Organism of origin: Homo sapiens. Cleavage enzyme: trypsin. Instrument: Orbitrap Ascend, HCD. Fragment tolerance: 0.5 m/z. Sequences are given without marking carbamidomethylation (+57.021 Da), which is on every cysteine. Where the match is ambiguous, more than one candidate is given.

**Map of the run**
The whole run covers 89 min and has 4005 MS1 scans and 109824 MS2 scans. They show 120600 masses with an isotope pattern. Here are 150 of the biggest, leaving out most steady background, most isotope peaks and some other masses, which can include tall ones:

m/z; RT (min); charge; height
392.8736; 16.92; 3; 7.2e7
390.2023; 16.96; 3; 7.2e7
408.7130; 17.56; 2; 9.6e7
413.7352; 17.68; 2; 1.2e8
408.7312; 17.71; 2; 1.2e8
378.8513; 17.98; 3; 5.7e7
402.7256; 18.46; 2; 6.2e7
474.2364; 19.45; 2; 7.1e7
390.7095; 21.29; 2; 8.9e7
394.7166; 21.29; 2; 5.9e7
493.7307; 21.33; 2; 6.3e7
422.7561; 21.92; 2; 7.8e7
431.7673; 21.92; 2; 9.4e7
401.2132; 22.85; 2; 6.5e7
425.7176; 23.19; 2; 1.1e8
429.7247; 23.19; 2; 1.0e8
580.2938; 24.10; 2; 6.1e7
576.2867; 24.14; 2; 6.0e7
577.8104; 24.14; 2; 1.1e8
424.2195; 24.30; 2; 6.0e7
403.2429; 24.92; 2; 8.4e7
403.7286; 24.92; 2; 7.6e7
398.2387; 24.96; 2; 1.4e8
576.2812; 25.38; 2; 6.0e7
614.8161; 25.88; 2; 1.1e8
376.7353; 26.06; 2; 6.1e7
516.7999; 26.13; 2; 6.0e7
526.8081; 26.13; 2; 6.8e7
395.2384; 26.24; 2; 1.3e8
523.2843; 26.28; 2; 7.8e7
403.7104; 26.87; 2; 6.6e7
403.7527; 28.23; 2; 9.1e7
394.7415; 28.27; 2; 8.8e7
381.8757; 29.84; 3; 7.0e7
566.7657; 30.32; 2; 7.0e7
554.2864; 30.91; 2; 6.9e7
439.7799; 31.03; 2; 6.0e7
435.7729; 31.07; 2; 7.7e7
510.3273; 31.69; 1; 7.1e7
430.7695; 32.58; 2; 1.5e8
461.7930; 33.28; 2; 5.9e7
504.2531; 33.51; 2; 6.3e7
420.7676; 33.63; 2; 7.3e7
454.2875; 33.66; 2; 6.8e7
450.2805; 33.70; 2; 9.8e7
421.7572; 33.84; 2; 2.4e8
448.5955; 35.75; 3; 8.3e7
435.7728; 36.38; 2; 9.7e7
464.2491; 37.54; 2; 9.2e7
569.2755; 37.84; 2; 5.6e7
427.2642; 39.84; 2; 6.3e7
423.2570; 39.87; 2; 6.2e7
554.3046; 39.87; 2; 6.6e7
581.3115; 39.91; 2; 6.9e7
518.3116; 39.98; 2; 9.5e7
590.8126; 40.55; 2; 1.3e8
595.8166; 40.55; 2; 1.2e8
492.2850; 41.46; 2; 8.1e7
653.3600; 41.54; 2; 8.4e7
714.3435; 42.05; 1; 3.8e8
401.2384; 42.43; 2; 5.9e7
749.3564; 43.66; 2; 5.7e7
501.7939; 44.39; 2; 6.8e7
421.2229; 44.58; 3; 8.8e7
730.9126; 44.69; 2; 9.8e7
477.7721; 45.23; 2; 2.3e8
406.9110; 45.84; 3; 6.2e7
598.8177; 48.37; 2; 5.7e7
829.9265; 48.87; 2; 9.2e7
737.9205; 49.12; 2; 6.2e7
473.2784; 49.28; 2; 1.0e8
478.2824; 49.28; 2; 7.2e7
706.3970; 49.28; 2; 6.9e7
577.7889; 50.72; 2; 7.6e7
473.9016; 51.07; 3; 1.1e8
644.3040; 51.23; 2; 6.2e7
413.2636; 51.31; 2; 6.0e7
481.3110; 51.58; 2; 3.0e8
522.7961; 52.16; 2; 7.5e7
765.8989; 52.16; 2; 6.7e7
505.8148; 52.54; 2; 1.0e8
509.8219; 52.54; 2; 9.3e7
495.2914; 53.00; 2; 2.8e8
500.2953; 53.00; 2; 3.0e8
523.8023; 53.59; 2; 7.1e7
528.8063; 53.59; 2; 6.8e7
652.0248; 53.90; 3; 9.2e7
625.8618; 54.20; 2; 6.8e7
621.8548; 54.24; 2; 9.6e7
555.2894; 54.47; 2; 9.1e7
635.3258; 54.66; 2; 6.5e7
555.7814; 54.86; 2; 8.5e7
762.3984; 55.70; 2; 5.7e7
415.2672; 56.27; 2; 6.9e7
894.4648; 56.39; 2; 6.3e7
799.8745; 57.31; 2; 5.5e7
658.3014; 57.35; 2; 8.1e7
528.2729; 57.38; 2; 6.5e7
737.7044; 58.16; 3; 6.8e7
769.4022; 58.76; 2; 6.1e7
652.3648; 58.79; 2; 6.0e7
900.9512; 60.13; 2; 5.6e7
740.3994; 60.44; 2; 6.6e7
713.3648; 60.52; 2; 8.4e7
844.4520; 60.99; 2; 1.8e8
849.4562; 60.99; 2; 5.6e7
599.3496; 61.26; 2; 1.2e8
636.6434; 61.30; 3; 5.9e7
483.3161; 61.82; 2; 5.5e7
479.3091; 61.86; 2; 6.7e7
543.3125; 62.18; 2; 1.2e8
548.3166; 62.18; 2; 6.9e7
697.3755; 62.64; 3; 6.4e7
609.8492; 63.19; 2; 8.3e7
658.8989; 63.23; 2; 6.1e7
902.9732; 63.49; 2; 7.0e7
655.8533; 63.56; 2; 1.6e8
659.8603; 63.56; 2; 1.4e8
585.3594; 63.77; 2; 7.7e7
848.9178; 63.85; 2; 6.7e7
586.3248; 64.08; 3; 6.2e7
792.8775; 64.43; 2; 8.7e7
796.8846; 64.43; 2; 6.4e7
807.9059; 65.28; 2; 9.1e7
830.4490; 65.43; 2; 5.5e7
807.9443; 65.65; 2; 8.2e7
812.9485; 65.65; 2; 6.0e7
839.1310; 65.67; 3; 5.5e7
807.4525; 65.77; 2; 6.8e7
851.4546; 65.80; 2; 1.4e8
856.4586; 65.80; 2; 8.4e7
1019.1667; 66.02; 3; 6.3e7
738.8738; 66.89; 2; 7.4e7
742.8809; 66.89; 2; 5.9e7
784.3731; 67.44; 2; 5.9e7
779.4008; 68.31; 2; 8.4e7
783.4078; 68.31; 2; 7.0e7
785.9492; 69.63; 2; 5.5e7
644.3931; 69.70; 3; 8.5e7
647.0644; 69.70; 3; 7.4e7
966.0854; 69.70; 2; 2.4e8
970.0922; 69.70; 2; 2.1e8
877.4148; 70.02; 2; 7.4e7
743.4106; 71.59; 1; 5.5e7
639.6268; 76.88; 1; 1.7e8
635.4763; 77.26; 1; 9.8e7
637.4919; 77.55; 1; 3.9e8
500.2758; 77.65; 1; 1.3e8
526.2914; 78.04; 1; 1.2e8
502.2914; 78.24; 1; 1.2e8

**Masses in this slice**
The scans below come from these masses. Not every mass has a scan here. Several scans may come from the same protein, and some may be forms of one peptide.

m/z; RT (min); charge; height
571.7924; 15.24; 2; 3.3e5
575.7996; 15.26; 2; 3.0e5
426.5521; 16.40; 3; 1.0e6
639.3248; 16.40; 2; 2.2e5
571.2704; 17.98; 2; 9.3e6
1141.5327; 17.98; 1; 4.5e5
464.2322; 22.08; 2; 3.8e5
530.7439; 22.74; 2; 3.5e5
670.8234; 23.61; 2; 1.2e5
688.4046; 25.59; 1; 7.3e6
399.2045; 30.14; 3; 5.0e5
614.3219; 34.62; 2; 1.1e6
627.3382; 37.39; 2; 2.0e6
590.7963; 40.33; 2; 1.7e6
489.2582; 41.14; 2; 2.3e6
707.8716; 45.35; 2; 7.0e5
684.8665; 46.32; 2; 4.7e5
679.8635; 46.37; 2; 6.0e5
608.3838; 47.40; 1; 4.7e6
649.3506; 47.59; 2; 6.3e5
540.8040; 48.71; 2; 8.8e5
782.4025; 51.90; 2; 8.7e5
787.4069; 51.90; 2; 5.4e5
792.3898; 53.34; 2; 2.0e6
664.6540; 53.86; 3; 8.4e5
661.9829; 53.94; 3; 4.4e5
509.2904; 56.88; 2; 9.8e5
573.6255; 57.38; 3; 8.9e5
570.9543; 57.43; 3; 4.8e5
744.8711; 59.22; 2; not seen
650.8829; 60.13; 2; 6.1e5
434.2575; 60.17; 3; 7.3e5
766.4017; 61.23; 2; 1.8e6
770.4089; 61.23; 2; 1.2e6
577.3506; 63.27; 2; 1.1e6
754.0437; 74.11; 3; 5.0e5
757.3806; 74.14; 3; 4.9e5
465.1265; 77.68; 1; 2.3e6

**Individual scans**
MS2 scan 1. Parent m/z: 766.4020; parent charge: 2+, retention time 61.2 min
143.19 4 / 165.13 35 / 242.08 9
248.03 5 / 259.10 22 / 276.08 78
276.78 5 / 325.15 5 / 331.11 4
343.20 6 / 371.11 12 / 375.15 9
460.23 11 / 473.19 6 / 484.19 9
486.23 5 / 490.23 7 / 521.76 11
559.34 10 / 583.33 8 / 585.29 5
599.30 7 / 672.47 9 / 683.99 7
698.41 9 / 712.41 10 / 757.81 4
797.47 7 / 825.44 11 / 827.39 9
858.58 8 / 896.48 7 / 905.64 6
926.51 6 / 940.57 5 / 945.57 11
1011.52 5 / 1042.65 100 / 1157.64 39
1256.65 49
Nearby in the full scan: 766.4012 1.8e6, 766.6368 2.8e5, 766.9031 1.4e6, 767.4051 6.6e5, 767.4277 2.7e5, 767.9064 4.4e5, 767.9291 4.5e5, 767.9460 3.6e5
Peak labels:
y(10): 1042.65
b(2): 276.08
y(12): 1256.65
y(11): 1157.64
b(2)-NH3: 259.10
y(10)(2+): 521.76
y(4): 460.23
y(9): 945.57
y(5): 559.34
b(3): 375.15
y(6): 672.47
y(8): 858.58
y(13)-H2O(2+): 683.99
b(4): 490.23
b(4)-NH3: 473.19
a(2): 248.03
y(3): 331.11
Ranking:
* FQVDPSGEIVELAK (99%)

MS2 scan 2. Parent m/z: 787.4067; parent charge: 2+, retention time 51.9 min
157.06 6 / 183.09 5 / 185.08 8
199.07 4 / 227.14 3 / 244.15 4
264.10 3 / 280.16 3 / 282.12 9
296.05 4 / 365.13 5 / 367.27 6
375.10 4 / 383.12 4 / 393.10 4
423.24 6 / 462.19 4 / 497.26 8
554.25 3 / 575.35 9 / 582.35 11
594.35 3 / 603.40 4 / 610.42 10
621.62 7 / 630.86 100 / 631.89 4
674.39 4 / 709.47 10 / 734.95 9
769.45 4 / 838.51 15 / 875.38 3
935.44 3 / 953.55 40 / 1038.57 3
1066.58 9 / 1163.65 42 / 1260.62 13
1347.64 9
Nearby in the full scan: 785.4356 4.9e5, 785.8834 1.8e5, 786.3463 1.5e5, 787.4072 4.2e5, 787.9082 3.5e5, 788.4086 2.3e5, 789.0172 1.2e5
Peak labels:
y(11)(2+): 630.86
y(10): 1163.65
y(8): 953.55
y(7): 838.51
y(11): 1260.62
y(10)(2+): 582.35
y(5): 610.42
y(6): 709.47
y(2): 282.12
y(12): 1347.64
y(9): 1066.58
y(4): 497.26
y(1): 185.08
y(3)-H2O: 365.13
b(6)-H2O: 603.40
y(12)(2+): 674.39
b(4)-H2O: 393.10
a(2): 199.07
b(3)-H2O: 296.05
b(2): 227.14
y(2)-H2O: 264.10
y(8)-H2O: 935.44
Ranking:
* EPSPPIDEVINTPR(+10) (99%)

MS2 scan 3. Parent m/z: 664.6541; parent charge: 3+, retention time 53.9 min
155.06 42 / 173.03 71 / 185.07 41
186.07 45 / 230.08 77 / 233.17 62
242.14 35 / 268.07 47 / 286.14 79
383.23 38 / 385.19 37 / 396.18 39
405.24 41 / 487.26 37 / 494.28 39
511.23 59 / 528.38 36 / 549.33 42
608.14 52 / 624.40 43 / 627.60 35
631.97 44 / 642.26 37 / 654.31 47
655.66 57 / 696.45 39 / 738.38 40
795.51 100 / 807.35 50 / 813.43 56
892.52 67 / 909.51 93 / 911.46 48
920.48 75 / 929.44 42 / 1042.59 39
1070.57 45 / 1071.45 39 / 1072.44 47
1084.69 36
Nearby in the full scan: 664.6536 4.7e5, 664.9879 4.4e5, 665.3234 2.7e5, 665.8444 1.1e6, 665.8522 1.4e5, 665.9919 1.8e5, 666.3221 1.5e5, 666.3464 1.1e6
Peak labels:
y(7): 795.51
y(8): 909.51
b(7): 920.48
a(2): 233.17
y(4): 511.23
y(2): 268.07
y(9): 1072.44
y(5): 624.40
y(1): 155.06
y(6): 738.38
y(3): 383.23
Ranking:
* LFFHCSQYNGNLQDLK(+8) (99%)

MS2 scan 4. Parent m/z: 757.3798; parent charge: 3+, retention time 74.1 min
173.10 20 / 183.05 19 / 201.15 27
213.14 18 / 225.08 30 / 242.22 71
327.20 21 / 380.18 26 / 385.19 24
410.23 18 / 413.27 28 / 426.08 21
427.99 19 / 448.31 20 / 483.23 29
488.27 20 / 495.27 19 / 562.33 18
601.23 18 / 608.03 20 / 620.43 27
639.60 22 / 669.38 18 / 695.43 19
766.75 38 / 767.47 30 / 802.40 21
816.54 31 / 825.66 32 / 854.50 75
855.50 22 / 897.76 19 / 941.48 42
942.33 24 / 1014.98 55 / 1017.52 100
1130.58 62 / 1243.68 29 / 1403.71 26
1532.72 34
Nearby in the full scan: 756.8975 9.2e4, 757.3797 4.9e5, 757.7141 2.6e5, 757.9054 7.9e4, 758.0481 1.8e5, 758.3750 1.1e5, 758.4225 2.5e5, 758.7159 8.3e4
Peak labels:
y(8): 1017.52
y(7): 854.50
y(2) or b(2): 242.22
y(9): 1130.58
y(16)(2+) or b(16)(2+): 1014.98
y(15)(2+): 941.48
y(12)(2+): 766.75
y(12): 1532.72
b(13)(2+): 825.66
y(13)(2+): 816.54
y(6): 767.47
b(2)-NH3 or y(2)-NH3: 225.08
y(10): 1243.68
y(4): 483.23
y(5): 620.43
y(11): 1403.71
y(7) 13C: 855.50
a(4): 448.31
y(7)(2+): 427.99
y(14)(2+): 897.76
Ranking:
* LQFSYVECLLYSFHQLGR(+10) (99%)

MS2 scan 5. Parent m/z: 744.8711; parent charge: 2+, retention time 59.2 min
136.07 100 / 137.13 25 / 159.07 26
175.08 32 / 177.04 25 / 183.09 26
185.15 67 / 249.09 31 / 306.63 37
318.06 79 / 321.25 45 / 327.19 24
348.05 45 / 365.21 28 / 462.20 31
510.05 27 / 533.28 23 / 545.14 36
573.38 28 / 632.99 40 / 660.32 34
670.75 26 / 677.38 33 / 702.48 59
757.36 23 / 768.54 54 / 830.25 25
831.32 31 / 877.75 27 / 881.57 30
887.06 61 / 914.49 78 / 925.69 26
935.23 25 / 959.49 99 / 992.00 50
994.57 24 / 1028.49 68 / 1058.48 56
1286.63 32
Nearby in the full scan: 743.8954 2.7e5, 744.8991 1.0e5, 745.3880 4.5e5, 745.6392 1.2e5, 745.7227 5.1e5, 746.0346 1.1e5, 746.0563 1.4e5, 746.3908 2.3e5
Peak labels:
y(7): 959.49
b(3): 318.06
y(1): 185.15
y(5): 702.48
y(8): 1058.48
a(2): 175.08
y(10): 1286.63
y(6): 831.32
y(4): 573.38
Ranking:
* AMDLVQEEFLQR(+10) (99%)

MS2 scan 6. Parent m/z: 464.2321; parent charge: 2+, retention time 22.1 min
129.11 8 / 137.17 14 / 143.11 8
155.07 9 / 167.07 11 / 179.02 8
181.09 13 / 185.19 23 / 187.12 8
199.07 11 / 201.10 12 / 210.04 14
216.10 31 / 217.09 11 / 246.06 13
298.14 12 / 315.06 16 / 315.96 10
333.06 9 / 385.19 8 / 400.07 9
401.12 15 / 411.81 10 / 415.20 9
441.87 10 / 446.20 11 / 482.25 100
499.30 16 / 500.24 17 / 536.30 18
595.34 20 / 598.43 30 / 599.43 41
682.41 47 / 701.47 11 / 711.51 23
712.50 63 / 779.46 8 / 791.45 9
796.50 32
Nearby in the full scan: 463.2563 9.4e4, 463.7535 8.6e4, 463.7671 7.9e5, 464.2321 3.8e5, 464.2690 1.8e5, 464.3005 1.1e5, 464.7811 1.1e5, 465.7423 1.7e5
Peak labels:
y(4): 482.25
y(6): 682.41
y(7): 796.50
y(1): 185.19
y(5): 595.34
b(3)-H2O: 315.06
b(2): 246.06
y(5)(2+): 298.14
y(1)-H2O: 167.07
b(4): 446.20
b(3): 333.06
y(3): 385.19
Ranking:
* MNSLPAER(+10) (99%)

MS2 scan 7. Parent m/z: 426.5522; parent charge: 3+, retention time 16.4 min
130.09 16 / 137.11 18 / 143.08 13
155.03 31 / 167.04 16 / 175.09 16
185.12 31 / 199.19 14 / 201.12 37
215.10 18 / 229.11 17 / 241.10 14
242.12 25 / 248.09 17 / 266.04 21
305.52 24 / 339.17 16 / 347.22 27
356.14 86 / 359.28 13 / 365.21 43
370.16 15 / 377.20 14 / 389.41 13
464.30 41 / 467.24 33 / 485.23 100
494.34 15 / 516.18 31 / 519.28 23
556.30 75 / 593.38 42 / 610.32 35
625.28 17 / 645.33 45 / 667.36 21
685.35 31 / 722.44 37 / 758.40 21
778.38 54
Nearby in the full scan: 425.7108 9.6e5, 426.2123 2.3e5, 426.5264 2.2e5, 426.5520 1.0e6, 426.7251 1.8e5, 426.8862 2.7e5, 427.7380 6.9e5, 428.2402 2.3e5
Peak labels:
y(4): 485.23
y(3): 356.14
y(5): 556.30
b(3): 365.21
b(5): 593.38
b(4): 464.30
b(6): 722.44
y(6): 685.35
y(1): 185.12
b(3)-H2O: 347.22
y(2): 242.12
b(2): 266.04
b(2)-H2O: 248.09
y(1)-H2O: 167.04
y(3)-NH3: 339.17
Ranking:
* K(+8)EVVEEAENGR(+10) (99%)

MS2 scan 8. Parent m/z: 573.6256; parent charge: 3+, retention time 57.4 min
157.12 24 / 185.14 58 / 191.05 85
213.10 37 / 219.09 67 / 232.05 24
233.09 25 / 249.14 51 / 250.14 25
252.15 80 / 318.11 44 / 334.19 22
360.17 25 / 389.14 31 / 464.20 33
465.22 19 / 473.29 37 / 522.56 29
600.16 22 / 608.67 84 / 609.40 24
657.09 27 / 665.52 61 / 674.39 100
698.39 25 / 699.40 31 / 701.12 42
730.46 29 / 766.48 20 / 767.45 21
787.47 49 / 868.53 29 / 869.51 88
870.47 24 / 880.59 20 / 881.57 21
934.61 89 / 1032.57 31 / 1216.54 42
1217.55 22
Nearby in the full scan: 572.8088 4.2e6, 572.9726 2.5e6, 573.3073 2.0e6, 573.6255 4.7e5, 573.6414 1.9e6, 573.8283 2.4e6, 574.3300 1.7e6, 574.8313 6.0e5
Peak labels:
y(2): 318.11
b(13)(2+): 701.12
y(3): 389.14
y(13)(2+): 730.46
y(12)(2+) or b(12)-H2O(2+): 657.09
b(5): 609.40
a(2): 232.05
Ranking:
* CVFSDHGLLTTVAYK(+8) (30%)
* something unlisted (70%)

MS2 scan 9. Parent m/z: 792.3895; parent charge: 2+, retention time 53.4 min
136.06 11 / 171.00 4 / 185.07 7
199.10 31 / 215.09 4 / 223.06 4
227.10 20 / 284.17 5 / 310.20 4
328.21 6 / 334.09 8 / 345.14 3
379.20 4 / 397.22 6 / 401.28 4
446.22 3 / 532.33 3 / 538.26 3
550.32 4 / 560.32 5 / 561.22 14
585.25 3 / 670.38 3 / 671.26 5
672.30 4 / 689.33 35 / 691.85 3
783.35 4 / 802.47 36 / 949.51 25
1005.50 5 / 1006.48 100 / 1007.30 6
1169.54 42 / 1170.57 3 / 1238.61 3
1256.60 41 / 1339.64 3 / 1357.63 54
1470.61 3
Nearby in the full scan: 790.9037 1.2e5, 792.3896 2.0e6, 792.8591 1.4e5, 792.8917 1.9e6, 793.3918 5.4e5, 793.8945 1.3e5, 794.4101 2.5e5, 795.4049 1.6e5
Peak labels:
y(8): 1006.48
y(11): 1357.63
y(9): 1169.54
y(10): 1256.60
y(6): 802.47
y(5): 689.33
a(2): 199.10
y(7): 949.51
b(2): 227.10
y(4): 561.22
imm. Y: 136.06
y(1): 185.07
y(8) 13C: 1007.30
b(3): 328.21
b(4)-H2O: 397.22
y(5)-H2O: 671.26
b(9)-H2O: 1005.50
b(5)-H2O: 560.32
y(3): 401.28
b(3)-H2O: 310.20
p-H2O(2+): 783.35
a(5): 550.32
y(11)-H2O: 1339.64
y(10)-H2O: 1238.61
y(9)(2+): 585.25
y(9) 13C: 1170.57
y(12): 1470.61
y(11)-H2O(2+): 670.38
Ranking:
* LLTSYGFIQCSER(+10) (99%)

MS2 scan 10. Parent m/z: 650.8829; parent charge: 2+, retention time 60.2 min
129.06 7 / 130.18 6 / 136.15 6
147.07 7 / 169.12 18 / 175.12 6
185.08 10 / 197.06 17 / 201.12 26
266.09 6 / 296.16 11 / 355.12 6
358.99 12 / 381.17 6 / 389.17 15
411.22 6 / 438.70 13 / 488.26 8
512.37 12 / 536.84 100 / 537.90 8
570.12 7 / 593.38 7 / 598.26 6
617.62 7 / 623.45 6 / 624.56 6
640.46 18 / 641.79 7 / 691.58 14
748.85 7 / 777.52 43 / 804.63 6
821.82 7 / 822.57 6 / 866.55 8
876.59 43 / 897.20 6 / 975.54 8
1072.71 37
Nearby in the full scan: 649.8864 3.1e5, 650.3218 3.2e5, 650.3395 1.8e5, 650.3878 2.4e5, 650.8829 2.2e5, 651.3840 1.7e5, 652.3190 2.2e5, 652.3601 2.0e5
Peak labels:
y(9)(2+): 536.84
y(6): 777.52
y(7): 876.59
y(9): 1072.71
a(2): 201.12
y(5): 640.46
y(6)(2+): 389.17
y(7)(2+): 438.70
y(4): 512.37
y(1): 185.08
y(8)(2+): 488.26
y(8): 975.54
y(10)(2+): 593.38
y(5)-NH3: 623.45
Ranking:
* DIPVVHQLLTR(+10) (99%)

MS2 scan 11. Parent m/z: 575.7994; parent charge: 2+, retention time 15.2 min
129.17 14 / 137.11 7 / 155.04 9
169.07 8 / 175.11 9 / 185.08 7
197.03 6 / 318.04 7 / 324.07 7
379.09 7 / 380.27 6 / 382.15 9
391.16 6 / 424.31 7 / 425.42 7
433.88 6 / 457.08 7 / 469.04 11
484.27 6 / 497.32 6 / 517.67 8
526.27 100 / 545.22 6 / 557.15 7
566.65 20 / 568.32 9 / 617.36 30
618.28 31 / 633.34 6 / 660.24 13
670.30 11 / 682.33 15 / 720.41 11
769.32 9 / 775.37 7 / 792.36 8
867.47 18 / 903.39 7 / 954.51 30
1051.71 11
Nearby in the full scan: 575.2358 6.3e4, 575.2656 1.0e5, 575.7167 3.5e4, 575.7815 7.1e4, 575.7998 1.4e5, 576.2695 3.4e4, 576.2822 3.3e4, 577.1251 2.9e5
Peak labels:
y(10)(2+): 526.27
y(9): 954.51
p-H2O(2+): 566.65
y(8): 867.47
y(6): 682.33
b(5) or y(9)-H2O(2+): 469.04
y(10): 1051.71
y(3): 382.15
y(1): 155.04
b(8): 769.32
y(5): 568.32
y(7)-H2O: 792.36
a(2): 169.07
y(1)-H2O: 137.11
b(2): 197.03
y(4): 497.32
Ranking:
* VPSGQNADVQK(+8) (99%)

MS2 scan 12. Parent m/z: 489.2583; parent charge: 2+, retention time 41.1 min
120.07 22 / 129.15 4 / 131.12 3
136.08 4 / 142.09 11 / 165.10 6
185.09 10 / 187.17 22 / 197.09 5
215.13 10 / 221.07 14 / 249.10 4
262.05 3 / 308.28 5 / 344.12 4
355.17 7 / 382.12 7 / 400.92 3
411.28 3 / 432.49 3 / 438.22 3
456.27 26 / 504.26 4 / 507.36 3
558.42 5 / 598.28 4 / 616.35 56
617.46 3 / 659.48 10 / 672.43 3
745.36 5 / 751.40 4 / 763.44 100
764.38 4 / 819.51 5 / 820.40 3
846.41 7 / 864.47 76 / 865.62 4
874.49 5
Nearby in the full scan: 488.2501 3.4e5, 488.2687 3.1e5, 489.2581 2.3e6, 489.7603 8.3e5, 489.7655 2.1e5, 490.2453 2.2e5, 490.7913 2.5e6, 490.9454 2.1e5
Peak labels:
y(6): 763.44
y(7): 864.47
y(5): 616.35
y(4): 456.27
a(2): 187.17
imm. F: 120.07
b(2): 215.13
y(1): 185.09
y(3): 355.17
y(7)-H2O: 846.41
y(6)-H2O: 745.36
b(2)-H2O: 197.09
y(6) 13C: 764.38
b(3)-H2O: 344.12
y(5)-H2O: 598.28
b(4)-H2O: 504.26
y(7) 13C: 865.62
y(4)-H2O: 438.22
y(5) 13C: 617.46
Ranking:
* ITFCTGIR(+10) (99%)

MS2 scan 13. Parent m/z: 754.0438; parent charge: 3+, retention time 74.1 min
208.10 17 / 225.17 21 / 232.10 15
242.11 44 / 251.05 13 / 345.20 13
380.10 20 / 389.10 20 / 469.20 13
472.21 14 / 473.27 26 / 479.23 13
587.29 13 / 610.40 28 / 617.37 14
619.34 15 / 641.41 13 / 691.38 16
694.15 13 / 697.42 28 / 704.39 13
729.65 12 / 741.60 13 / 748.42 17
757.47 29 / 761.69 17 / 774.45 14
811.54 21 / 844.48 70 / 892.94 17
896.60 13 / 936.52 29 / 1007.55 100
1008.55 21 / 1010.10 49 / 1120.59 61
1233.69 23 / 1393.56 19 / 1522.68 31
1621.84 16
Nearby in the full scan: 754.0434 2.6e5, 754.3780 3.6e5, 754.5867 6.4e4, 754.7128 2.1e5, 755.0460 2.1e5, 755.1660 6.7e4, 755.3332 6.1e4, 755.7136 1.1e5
Relative to scan 4, the neutral mass is about 10.01 Da lighter. Moved by the same mass: scan 4's y(4) to 473.27, y(5) to 610.40, y(6) to 757.47, y(7) to 844.48, y(8) to 1007.55.
Peak labels:
y(8): 1007.55
y(7): 844.48
y(9): 1120.59
y(16)(2+): 1010.10
b(2): 242.11
y(12): 1522.68
y(6): 757.47
y(15)(2+): 936.52
y(5): 610.40
y(11)(2+): 697.42
y(4): 473.27
y(10): 1233.69
b(2)-NH3: 225.17
y(13)(2+): 811.54
y(8) 13C: 1008.55
b(3): 389.10
y(12)(2+): 761.69
p-H2O(3+): 748.42
y(14)(2+): 892.94
y(13): 1621.84
y(2): 232.10
y(10)(2+): 617.37
y(3): 345.20
Ranking:
* LQFSYVECLLYSFHQLGR (99%)

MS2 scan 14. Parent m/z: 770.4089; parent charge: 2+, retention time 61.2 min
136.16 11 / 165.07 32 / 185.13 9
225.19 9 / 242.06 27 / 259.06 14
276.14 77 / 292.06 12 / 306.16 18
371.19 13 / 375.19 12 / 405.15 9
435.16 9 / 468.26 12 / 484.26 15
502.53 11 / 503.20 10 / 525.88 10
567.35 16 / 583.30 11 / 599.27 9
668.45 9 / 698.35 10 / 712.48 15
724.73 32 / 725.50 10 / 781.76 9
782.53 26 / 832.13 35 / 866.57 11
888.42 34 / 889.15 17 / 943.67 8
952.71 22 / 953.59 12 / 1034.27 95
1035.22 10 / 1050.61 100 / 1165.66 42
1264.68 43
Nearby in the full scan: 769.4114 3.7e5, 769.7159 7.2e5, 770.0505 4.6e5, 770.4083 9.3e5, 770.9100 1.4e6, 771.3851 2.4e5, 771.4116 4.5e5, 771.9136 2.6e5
Compared with scan 1, the neutral mass is about 8.01 Da heavier. The peaks in common include scan 1's b(2) and b(3). Shifted by that mass: that scan's y(4) to 468.26, y(5) to 567.35, y(8) to 866.57, y(9) to 953.59, y(10) to 1050.61.
Peak labels:
y(10): 1050.61
b(2): 276.14
y(12): 1264.68
y(11): 1165.66
y(5): 567.35
b(2)-NH3: 259.06
y(9): 953.59
y(4): 468.26
b(3): 375.19
y(8): 866.57
y(11)(2+): 583.30
y(10)(2+): 525.88
Ranking:
* FQVDPSGEIVELAK(+8) (99%)

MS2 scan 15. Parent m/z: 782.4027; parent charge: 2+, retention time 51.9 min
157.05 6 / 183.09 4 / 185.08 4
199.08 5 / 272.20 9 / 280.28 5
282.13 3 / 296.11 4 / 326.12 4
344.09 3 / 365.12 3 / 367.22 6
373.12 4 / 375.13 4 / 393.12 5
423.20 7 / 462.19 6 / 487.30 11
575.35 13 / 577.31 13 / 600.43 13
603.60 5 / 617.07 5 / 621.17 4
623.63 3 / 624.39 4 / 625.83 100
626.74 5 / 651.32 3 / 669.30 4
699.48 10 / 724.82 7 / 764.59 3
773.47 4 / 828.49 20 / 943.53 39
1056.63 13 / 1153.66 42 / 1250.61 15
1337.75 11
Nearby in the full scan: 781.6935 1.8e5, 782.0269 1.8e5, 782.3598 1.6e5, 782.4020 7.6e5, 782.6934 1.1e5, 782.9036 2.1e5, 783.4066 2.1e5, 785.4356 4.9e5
Against scan 2, the neutral mass is about 10.01 Da lighter. Shifted by that mass: that scan's y(2) to 272.20, y(4) to 487.30, y(5) to 600.43, y(6) to 699.48, y(7) to 828.49.
Peak labels:
y(11)(2+): 625.83
y(10): 1153.66
y(8): 943.53
y(7): 828.49
y(11): 1250.61
y(10)(2+): 577.31
y(9): 1056.63
y(5): 600.43
y(4): 487.30
y(12): 1337.75
y(6): 699.48
y(2): 272.20
y(1)-H2O: 157.05
y(11)-H2O(2+): 617.07
b(4)-H2O: 393.12
a(2): 199.08
p-H2O(2+): 773.47
y(3): 373.12
y(12)(2+): 669.30
b(3)-H2O: 296.11
Ranking:
* EPSPPIDEVINTPR (99%)

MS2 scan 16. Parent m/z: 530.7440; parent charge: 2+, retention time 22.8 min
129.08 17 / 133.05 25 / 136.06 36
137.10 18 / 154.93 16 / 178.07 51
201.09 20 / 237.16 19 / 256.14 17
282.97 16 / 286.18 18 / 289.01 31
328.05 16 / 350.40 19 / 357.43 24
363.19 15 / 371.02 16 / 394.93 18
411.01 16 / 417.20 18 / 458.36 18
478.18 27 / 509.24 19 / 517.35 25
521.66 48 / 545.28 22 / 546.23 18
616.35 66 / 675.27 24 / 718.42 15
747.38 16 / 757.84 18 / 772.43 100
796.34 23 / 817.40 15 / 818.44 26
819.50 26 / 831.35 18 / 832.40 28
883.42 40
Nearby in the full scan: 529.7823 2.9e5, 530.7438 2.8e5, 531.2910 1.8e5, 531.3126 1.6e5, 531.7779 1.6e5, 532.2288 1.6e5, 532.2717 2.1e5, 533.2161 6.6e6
Peak labels:
y(7): 772.43
y(5): 616.35
p-H2O(2+): 521.66
y(8)-NH3: 883.42
b(2): 289.01
y(4): 517.35
a(1): 133.05
y(2): 286.18
a(4): 417.20
a(7): 747.38
b(3)-H2O: 328.05
Ranking:
* CQGVVCAMK(+8) (99%)

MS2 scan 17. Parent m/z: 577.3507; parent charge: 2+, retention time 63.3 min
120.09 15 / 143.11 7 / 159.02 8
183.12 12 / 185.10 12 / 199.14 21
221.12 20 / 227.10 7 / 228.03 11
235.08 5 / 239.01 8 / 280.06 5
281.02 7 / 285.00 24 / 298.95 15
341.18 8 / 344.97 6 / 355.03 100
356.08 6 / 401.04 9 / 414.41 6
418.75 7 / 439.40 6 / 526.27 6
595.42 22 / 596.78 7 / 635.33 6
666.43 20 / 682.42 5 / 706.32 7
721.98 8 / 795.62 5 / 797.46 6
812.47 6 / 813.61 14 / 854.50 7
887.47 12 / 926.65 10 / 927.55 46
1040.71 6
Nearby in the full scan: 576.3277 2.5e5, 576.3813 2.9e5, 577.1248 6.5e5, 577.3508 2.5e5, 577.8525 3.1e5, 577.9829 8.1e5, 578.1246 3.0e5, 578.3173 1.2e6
Peak labels:
y(8): 927.55
y(5): 595.42
a(2): 199.14
y(6): 666.43
imm. F: 120.09
y(7): 813.61
y(1): 185.10
b(3): 341.18
b(2): 227.10
y(9): 1040.71
y(7)-H2O: 795.62
Ranking:
* IINFAPSLLR(+10) (99%)

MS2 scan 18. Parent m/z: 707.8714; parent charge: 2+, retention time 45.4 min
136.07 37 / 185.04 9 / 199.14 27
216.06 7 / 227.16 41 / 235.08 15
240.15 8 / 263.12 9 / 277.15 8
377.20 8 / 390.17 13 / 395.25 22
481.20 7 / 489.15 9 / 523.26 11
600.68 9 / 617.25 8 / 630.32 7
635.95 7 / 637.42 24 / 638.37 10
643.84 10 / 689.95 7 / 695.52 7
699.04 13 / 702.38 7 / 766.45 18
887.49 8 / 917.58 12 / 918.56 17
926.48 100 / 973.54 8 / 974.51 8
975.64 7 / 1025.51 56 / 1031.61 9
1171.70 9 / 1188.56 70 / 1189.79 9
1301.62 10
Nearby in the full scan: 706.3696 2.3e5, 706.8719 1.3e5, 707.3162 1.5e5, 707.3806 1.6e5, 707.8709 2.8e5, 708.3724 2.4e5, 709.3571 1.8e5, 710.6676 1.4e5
Peak labels:
y(7): 926.48
y(9): 1188.56
y(8): 1025.51
b(2): 227.16
imm. Y: 136.07
a(2): 199.14
y(5): 637.42
y(3): 395.25
y(6): 766.45
p-H2O(2+): 699.04
b(3): 390.17
y(4): 523.26
y(10): 1301.62
y(5) 13C: 638.37
y(1): 185.04
b(4): 489.15
y(3)-H2O: 377.20
Ranking:
* ILYVCENQPLR(+10) (99%)

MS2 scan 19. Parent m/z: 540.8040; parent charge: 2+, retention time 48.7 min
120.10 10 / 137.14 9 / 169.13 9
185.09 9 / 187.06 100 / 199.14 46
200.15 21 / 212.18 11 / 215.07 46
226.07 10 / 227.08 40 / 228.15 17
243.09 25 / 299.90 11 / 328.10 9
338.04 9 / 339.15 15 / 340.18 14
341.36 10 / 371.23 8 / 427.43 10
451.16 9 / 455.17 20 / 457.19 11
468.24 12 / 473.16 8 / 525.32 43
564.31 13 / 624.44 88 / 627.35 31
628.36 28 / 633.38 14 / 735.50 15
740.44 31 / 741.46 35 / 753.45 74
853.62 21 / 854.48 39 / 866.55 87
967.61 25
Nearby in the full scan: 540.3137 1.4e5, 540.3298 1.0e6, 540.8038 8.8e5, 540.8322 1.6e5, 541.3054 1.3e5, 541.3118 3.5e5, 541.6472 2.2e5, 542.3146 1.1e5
Peak labels:
a(2): 187.06
y(6): 624.44
y(8): 866.55
y(7): 753.45
b(2): 215.07
y(5): 525.32
y(3): 339.15
y(7)-H2O: 735.50
y(4): 468.24
b(4): 457.19
y(2): 226.07
b(3): 328.10
y(1)-H2O: 137.14
Ranking:
* DVLEVGELAK(+8) (99%)

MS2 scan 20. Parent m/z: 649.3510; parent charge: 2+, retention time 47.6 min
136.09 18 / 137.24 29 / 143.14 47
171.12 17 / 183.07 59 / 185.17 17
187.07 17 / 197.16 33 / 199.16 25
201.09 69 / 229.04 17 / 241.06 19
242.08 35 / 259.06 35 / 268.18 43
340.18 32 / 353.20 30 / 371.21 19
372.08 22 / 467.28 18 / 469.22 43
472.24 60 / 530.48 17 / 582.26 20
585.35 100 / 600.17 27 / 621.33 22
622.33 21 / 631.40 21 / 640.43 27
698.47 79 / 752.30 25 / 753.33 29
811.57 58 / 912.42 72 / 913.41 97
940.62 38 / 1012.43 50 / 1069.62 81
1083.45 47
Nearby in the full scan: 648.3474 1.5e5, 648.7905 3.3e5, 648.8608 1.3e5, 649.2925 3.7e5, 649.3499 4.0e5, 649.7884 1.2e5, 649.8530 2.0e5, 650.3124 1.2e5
Peak labels:
y(5): 585.35
y(9): 1069.62
y(6): 698.47
a(2): 201.09
y(4): 472.24
y(7): 811.57
b(4)-H2O: 469.22
y(8): 940.62
y(2): 242.08
b(3)-H2O: 340.18
y(3)-H2O: 353.20
y(1)-H2O: 137.24
b(5): 600.17
p-H2O(2+): 640.43
b(5)-H2O: 582.26
y(3): 371.21
b(2): 229.04
Ranking:
* EVEELILTESK(+8) (99%)

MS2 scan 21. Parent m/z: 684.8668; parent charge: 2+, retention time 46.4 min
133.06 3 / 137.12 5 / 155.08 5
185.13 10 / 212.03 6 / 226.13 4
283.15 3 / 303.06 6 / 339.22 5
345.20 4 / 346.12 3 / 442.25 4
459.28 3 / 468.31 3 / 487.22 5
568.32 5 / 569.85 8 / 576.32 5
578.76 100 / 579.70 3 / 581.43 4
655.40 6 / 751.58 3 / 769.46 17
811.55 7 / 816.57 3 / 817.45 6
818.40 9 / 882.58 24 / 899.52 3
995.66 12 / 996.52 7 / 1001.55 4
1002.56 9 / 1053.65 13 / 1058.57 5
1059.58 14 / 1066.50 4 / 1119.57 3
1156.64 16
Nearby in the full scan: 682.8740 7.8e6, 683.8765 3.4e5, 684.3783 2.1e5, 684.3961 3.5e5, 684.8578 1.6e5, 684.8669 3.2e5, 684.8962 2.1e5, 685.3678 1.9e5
Peak labels:
y(9): 882.58
y(8): 769.46
a(13): 1156.64
b(12)-H2O: 1053.65
y(10): 995.66
y(1): 185.13
y(10) 13C: 996.52
y(7): 655.40
b(3): 303.06
y(6): 568.32
b(5): 487.22
y(11): 1066.50
a(5): 459.28
Ranking:
* AACALLNSGGGVIR(+10) (99%)

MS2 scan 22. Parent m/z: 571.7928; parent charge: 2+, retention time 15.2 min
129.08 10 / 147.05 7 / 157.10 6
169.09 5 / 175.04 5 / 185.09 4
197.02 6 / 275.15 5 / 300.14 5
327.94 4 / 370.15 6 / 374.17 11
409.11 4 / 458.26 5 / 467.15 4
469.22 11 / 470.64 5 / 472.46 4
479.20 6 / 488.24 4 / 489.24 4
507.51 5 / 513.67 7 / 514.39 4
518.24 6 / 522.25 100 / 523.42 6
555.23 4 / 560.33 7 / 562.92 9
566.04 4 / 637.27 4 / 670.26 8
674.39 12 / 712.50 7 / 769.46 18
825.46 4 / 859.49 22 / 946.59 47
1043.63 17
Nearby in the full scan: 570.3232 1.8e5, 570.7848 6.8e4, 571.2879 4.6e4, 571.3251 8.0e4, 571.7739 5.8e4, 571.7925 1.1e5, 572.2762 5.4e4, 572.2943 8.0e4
Against scan 11, this peptide measures about 8.01 Da lighter. Shared peaks include scan 11's b(2) and b(8). Shifted by that mass: scan 11's y(1) to 147.05, y(3) to 374.17, y(4) to 489.24, y(5) to 560.33, y(6) to 674.39.
Peak labels:
y(10)(2+): 522.25
y(9): 946.59
y(8): 859.49
b(8): 769.46
y(10): 1043.63
y(6): 674.39
b(5): 469.22
y(3): 374.17
y(1)-H2O: 129.08
p-H2O(2+): 562.92
y(5): 560.33
y(1): 147.05
b(2): 197.02
a(2): 169.09
y(2): 275.15
a(6): 555.23
y(4): 489.24
b(7)-NH3: 637.27
Ranking:
* VPSGQNADVQK (99%)

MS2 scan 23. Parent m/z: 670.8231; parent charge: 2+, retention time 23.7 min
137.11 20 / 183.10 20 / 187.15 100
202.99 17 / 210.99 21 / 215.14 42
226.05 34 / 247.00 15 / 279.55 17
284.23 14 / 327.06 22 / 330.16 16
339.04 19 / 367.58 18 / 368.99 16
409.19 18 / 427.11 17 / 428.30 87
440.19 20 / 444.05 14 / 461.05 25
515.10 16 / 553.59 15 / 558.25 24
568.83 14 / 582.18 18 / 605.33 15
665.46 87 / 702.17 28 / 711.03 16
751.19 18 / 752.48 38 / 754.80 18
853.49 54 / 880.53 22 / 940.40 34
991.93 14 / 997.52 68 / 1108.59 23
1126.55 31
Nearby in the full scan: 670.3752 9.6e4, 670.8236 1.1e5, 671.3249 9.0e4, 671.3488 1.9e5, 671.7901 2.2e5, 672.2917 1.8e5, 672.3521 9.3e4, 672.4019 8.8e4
Peak labels:
a(2): 187.15
y(6): 665.46
y(10): 997.52
y(8): 853.49
b(2): 215.14
y(7): 752.48
y(9): 940.40
y(11): 1126.55
y(11)-H2O: 1108.59
y(3): 327.06
y(1)-H2O: 137.11
y(4): 440.19
Ranking:
* DVEGSTSPQIGDK(+8) (99%)

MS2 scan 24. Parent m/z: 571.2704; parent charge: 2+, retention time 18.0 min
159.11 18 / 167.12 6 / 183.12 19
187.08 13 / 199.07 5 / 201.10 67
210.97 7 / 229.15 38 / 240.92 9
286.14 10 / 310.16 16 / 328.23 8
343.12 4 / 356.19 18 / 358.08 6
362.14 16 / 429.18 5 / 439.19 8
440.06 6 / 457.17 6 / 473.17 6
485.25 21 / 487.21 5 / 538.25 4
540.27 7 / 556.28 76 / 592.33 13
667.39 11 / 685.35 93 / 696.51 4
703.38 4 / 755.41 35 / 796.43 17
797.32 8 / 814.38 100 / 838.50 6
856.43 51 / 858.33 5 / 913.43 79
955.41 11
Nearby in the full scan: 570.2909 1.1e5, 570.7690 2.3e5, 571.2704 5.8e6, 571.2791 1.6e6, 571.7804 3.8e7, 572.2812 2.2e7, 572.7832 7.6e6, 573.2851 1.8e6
Relative to scan 7, this peptide measures about 136.11 Da lighter. The peaks in common include that scan's y(3), y(4), y(5) and y(6). Moved by the same mass: that scan's b(3) to 229.15 (b(2) here), b(4) to 328.23 (b(3) here).
Peak labels:
y(7): 814.38
y(6): 685.35
y(8): 913.43
y(5): 556.28
a(2): 201.10
b(2): 229.15
y(4): 485.25
y(3): 356.19
y(7)-H2O: 796.43
b(3)-H2O: 310.16
y(6)-H2O: 667.39
b(4)-H2O: 439.19
b(3): 328.23
b(2)-H2O: 210.97
y(1)-H2O: 167.12
a(4): 429.18
y(5)-H2O: 538.25
y(6)(2+): 343.12
Ranking:
* EVVEEAENGR(+10) (99%)

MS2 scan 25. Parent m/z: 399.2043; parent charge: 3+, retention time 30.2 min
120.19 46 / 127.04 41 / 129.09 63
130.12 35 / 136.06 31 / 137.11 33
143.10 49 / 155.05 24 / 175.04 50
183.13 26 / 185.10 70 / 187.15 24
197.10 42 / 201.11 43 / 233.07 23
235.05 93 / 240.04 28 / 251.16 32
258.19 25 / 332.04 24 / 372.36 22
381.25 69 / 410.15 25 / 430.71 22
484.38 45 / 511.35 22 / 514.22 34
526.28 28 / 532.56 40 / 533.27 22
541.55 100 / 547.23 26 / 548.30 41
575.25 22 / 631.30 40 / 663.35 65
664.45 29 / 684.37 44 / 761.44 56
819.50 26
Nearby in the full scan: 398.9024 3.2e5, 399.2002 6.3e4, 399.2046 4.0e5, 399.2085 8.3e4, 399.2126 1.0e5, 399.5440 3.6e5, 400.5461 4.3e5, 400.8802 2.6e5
Peak labels:
y(1): 185.10
y(4): 548.30
imm. Y: 136.06
Ranking:
* LCSLSSSLYR(+10) (25%)
* something unlisted (75%)

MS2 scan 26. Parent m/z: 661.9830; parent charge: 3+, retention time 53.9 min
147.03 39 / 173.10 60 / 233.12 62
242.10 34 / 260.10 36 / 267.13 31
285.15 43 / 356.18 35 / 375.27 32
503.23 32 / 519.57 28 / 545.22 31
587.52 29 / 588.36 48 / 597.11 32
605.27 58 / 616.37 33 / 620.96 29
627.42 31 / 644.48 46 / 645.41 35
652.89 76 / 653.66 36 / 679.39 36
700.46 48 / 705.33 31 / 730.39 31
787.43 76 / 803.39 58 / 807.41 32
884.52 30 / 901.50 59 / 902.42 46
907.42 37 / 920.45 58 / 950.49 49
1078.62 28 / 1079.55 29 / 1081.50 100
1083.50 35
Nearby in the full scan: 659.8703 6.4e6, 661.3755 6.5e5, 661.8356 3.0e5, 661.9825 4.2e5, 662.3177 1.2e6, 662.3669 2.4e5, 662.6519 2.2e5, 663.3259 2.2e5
Compared with scan 3, the neutral mass is about 8.01 Da lighter. The peaks in common include scan 3's b(7). Moved by the same mass: scan 3's y(1) to 147.03, y(2) to 260.10, y(3) to 375.27, y(4) to 503.23, y(5) to 616.37.
Peak labels:
y(7): 787.43
a(2): 233.12
y(8): 901.50
b(7): 920.45
y(1): 147.03
y(2): 260.10
b(8): 1083.50
y(5): 616.37
y(4): 503.23
y(10)(2+): 597.11
y(3): 375.27
b(5): 705.33
b(4): 545.22
y(6): 730.39
Ranking:
* LFFHCSQYNGNLQDLK (99%)

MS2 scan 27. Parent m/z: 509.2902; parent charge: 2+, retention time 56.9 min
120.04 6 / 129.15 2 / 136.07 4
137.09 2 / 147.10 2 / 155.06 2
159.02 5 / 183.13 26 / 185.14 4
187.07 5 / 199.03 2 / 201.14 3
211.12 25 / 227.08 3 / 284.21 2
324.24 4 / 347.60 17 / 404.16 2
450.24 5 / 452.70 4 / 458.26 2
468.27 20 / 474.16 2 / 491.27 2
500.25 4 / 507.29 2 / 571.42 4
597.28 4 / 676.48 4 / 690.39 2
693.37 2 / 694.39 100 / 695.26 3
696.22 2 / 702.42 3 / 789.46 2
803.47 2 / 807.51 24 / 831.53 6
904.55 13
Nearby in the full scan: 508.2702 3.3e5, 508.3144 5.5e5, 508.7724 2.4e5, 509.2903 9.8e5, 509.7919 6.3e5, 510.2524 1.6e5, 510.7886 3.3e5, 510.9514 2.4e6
Peak labels:
y(5): 694.39
a(2): 183.13
b(2): 211.12
y(6): 807.51
y(3): 468.27
y(5)(2+): 347.60
y(7): 904.55
y(3)-H2O: 450.24
imm. W: 159.02
b(3): 324.24
y(7)(2+): 452.70
p-H2O(2+): 500.25
y(1): 185.14
y(5)-H2O: 676.48
y(4): 597.28
y(5) 13C: 695.26
y(6)-H2O: 789.46
Ranking:
* LPLPEPWR(+10) (99%)

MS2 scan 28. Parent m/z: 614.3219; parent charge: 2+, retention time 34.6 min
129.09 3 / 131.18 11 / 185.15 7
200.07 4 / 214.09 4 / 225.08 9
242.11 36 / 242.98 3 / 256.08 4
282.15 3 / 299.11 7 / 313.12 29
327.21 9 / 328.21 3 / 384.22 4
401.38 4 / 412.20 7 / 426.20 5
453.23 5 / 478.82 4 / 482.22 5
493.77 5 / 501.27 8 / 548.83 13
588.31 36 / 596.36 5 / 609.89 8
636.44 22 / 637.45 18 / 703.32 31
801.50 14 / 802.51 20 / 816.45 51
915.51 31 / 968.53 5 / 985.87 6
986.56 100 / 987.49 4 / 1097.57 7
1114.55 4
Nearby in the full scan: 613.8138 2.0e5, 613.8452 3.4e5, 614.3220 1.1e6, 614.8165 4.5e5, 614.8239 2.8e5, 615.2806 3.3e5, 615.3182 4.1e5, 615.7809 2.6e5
Peak labels:
y(9): 986.56
y(7): 816.45
b(2): 242.11
y(5): 588.31
y(8): 915.51
y(6): 703.32
b(3): 313.12
y(10)-H2O(2+): 548.83
b(2)-NH3: 225.08
y(2)-H2O: 327.21
y(4): 501.27
y(10)-NH3: 1097.57
y(1): 185.15
b(4): 412.20
y(9)-H2O: 968.53
y(9)(2+): 493.77
y(3)-H2O: 426.20
y(9) 13C: 987.49
a(4): 384.22
y(10): 1114.55
a(2): 214.09
Ranking:
* IQAVIDSGVCR(+10) (99%)

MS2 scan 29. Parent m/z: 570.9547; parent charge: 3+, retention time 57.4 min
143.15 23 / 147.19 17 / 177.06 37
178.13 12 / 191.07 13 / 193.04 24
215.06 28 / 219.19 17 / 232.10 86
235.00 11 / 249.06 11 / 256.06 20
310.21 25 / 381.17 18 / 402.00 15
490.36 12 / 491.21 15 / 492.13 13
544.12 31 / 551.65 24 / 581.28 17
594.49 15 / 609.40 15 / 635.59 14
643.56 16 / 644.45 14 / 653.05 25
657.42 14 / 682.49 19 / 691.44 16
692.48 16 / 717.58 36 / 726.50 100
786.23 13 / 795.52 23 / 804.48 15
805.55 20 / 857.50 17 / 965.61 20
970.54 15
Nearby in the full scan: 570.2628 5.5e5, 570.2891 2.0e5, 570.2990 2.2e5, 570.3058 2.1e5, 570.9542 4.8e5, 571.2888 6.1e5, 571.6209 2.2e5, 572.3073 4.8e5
Peak labels:
y(13)(2+): 726.50
a(2): 232.10
y(13)-H2O(2+): 717.58
y(2): 310.21
y(12)(2+): 653.05
y(7): 795.52
y(9): 965.61
y(6): 682.49
y(3): 381.17
y(1): 147.19
y(5) or a(5): 581.28
y(11)(2+) or b(5): 609.40
Ranking:
* CVFSDHGLLTTVAYK (99%)

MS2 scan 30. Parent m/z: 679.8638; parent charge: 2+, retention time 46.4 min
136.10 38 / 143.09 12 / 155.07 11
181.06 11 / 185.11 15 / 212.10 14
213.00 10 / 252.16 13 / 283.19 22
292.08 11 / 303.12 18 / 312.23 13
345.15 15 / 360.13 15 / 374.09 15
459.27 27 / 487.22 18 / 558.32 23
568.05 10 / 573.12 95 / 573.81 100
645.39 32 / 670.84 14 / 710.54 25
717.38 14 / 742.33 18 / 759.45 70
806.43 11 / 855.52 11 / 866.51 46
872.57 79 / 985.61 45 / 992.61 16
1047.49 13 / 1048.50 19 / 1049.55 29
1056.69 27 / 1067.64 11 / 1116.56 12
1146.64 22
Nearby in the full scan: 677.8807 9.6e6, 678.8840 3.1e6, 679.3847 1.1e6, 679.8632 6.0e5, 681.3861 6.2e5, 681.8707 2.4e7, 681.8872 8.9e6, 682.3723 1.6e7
Against scan 21, this peptide measures about 10.01 Da lighter. The peaks in common include scan 21's b(3) and b(5). Moved by the same mass: scan 21's y(6) to 558.32, y(7) to 645.39, y(8) to 759.45, y(9) to 872.57, y(10) to 985.61.
Peak labels:
y(9): 872.57
y(8): 759.45
y(10): 985.61
y(7): 645.39
y(11): 1056.69
a(5): 459.27
y(6): 558.32
b(3): 303.12
b(5): 487.22
y(8)-NH3: 742.33
b(4): 374.09
p-H2O(2+): 670.84
b(2): 143.09
y(9)-NH3: 855.52
Ranking:
* AACALLNSGGGVIR (99%)

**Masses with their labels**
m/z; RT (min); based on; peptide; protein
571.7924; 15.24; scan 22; VPSGQNADVQK; NAA50
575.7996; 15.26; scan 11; VPSGQNADVQK(+8); NAA50
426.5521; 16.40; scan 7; K(+8)EVVEEAENGR(+10); PTMA
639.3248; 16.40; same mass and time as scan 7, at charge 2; K(+8)EVVEEAENGR(+10); PTMA
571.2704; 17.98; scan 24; EVVEEAENGR(+10); PTMA
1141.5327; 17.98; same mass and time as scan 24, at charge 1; EVVEEAENGR(+10); PTMA
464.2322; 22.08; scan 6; MNSLPAER(+10); NMT1
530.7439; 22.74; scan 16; CQGVVCAMK(+8); CSDE1
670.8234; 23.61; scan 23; DVEGSTSPQIGDK(+8); CSDE1
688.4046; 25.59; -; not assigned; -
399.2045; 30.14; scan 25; LCSLSSSLYR(+10) (only a guess); SLFN11, if the peptide is right
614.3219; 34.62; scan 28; IQAVIDSGVCR(+10); KPNA6 (or a close relative)
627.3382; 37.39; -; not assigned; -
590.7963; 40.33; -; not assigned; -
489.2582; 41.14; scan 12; ITFCTGIR(+10); PSMD4
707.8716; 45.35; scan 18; ILYVCENQPLR(+10); SLFN11 (or a close relative)
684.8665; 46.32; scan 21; AACALLNSGGGVIR(+10); SLFN11
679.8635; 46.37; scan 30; AACALLNSGGGVIR; SLFN11
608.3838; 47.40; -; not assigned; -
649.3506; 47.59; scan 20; EVEELILTESK(+8); API5
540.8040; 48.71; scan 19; DVLEVGELAK(+8); NAA50
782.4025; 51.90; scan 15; EPSPPIDEVINTPR; KPNA6
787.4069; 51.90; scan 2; EPSPPIDEVINTPR(+10); KPNA6
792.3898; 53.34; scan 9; LLTSYGFIQCSER(+10); CSDE1
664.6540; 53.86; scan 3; LFFHCSQYNGNLQDLK(+8); CSDE1
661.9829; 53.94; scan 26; LFFHCSQYNGNLQDLK; CSDE1
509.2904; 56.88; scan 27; LPLPEPWR(+10); MYG1
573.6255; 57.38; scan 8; CVFSDHGLLTTVAYK(+8) (only a guess); GK (or a close relative), if the peptide is right
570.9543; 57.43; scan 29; CVFSDHGLLTTVAYK; GK (or a close relative)
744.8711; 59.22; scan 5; AMDLVQEEFLQR(+10); MYG1
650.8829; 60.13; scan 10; DIPVVHQLLTR(+10); NMT1
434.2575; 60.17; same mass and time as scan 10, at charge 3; DIPVVHQLLTR(+10); NMT1
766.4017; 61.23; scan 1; FQVDPSGEIVELAK; MYG1
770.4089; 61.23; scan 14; FQVDPSGEIVELAK(+8); MYG1
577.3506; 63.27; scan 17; IINFAPSLLR(+10); IPO8
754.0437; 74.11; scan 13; LQFSYVECLLYSFHQLGR; API5
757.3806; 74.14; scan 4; LQFSYVECLLYSFHQLGR(+10); API5
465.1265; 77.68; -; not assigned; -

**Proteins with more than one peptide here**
- Scans 1, 5, 14 and 27: 3 peptides of MYG1 exonuclease (MYG1, Q9HB07). These scans cover residues 220-231, 254-267 and 317-324 of its 376 residues.
- Scans 2, 15 and 28: 2 peptides of Importin subunit alpha-7 (KPNA6, O60684). These scans cover residues 111-124 and 287-297 of its 536 residues. 1 of the peptides could also come from a close relative.
- Scans 3, 9, 16, 23 and 26: 4 peptides of Cold shock domain-containing protein E1 (CSDE1, O75534). These scans cover residues 33-45, 49-64, 186-194 and 476-488 of its 798 residues.
- Scans 4, 13 and 20: 2 peptides of Apoptosis inhibitor 5 (API5, Q9BZZ5). These scans cover residues 170-180 and 338-355 of its 524 residues.
- Scans 6 and 10: 2 peptides of Glycylpeptide N-tetradecanoyltransferase 1 (NMT1, P30419). These scans cover residues 81-88 and 345-355 of its 496 residues.
- Scans 7 and 24: 2 peptides of Prothymosin alpha (PTMA, P06454). These scans cover residues 21-31 of its 111 residues.
- Scans 11, 19 and 22: 2 peptides of N-alpha-acetyltransferase 50 (NAA50, Q9GZZ1). These scans cover residues 38-47 and 156-166 of its 169 residues.
- Scans 18, 21 and 30: 2 peptides of Schlafen family member 11 (SLFN11, Q7Z7L1). These scans cover residues 49-62 and 627-637 of its 901 residues. 1 of the peptides could also come from a close relative. Scan 25 may belong here too.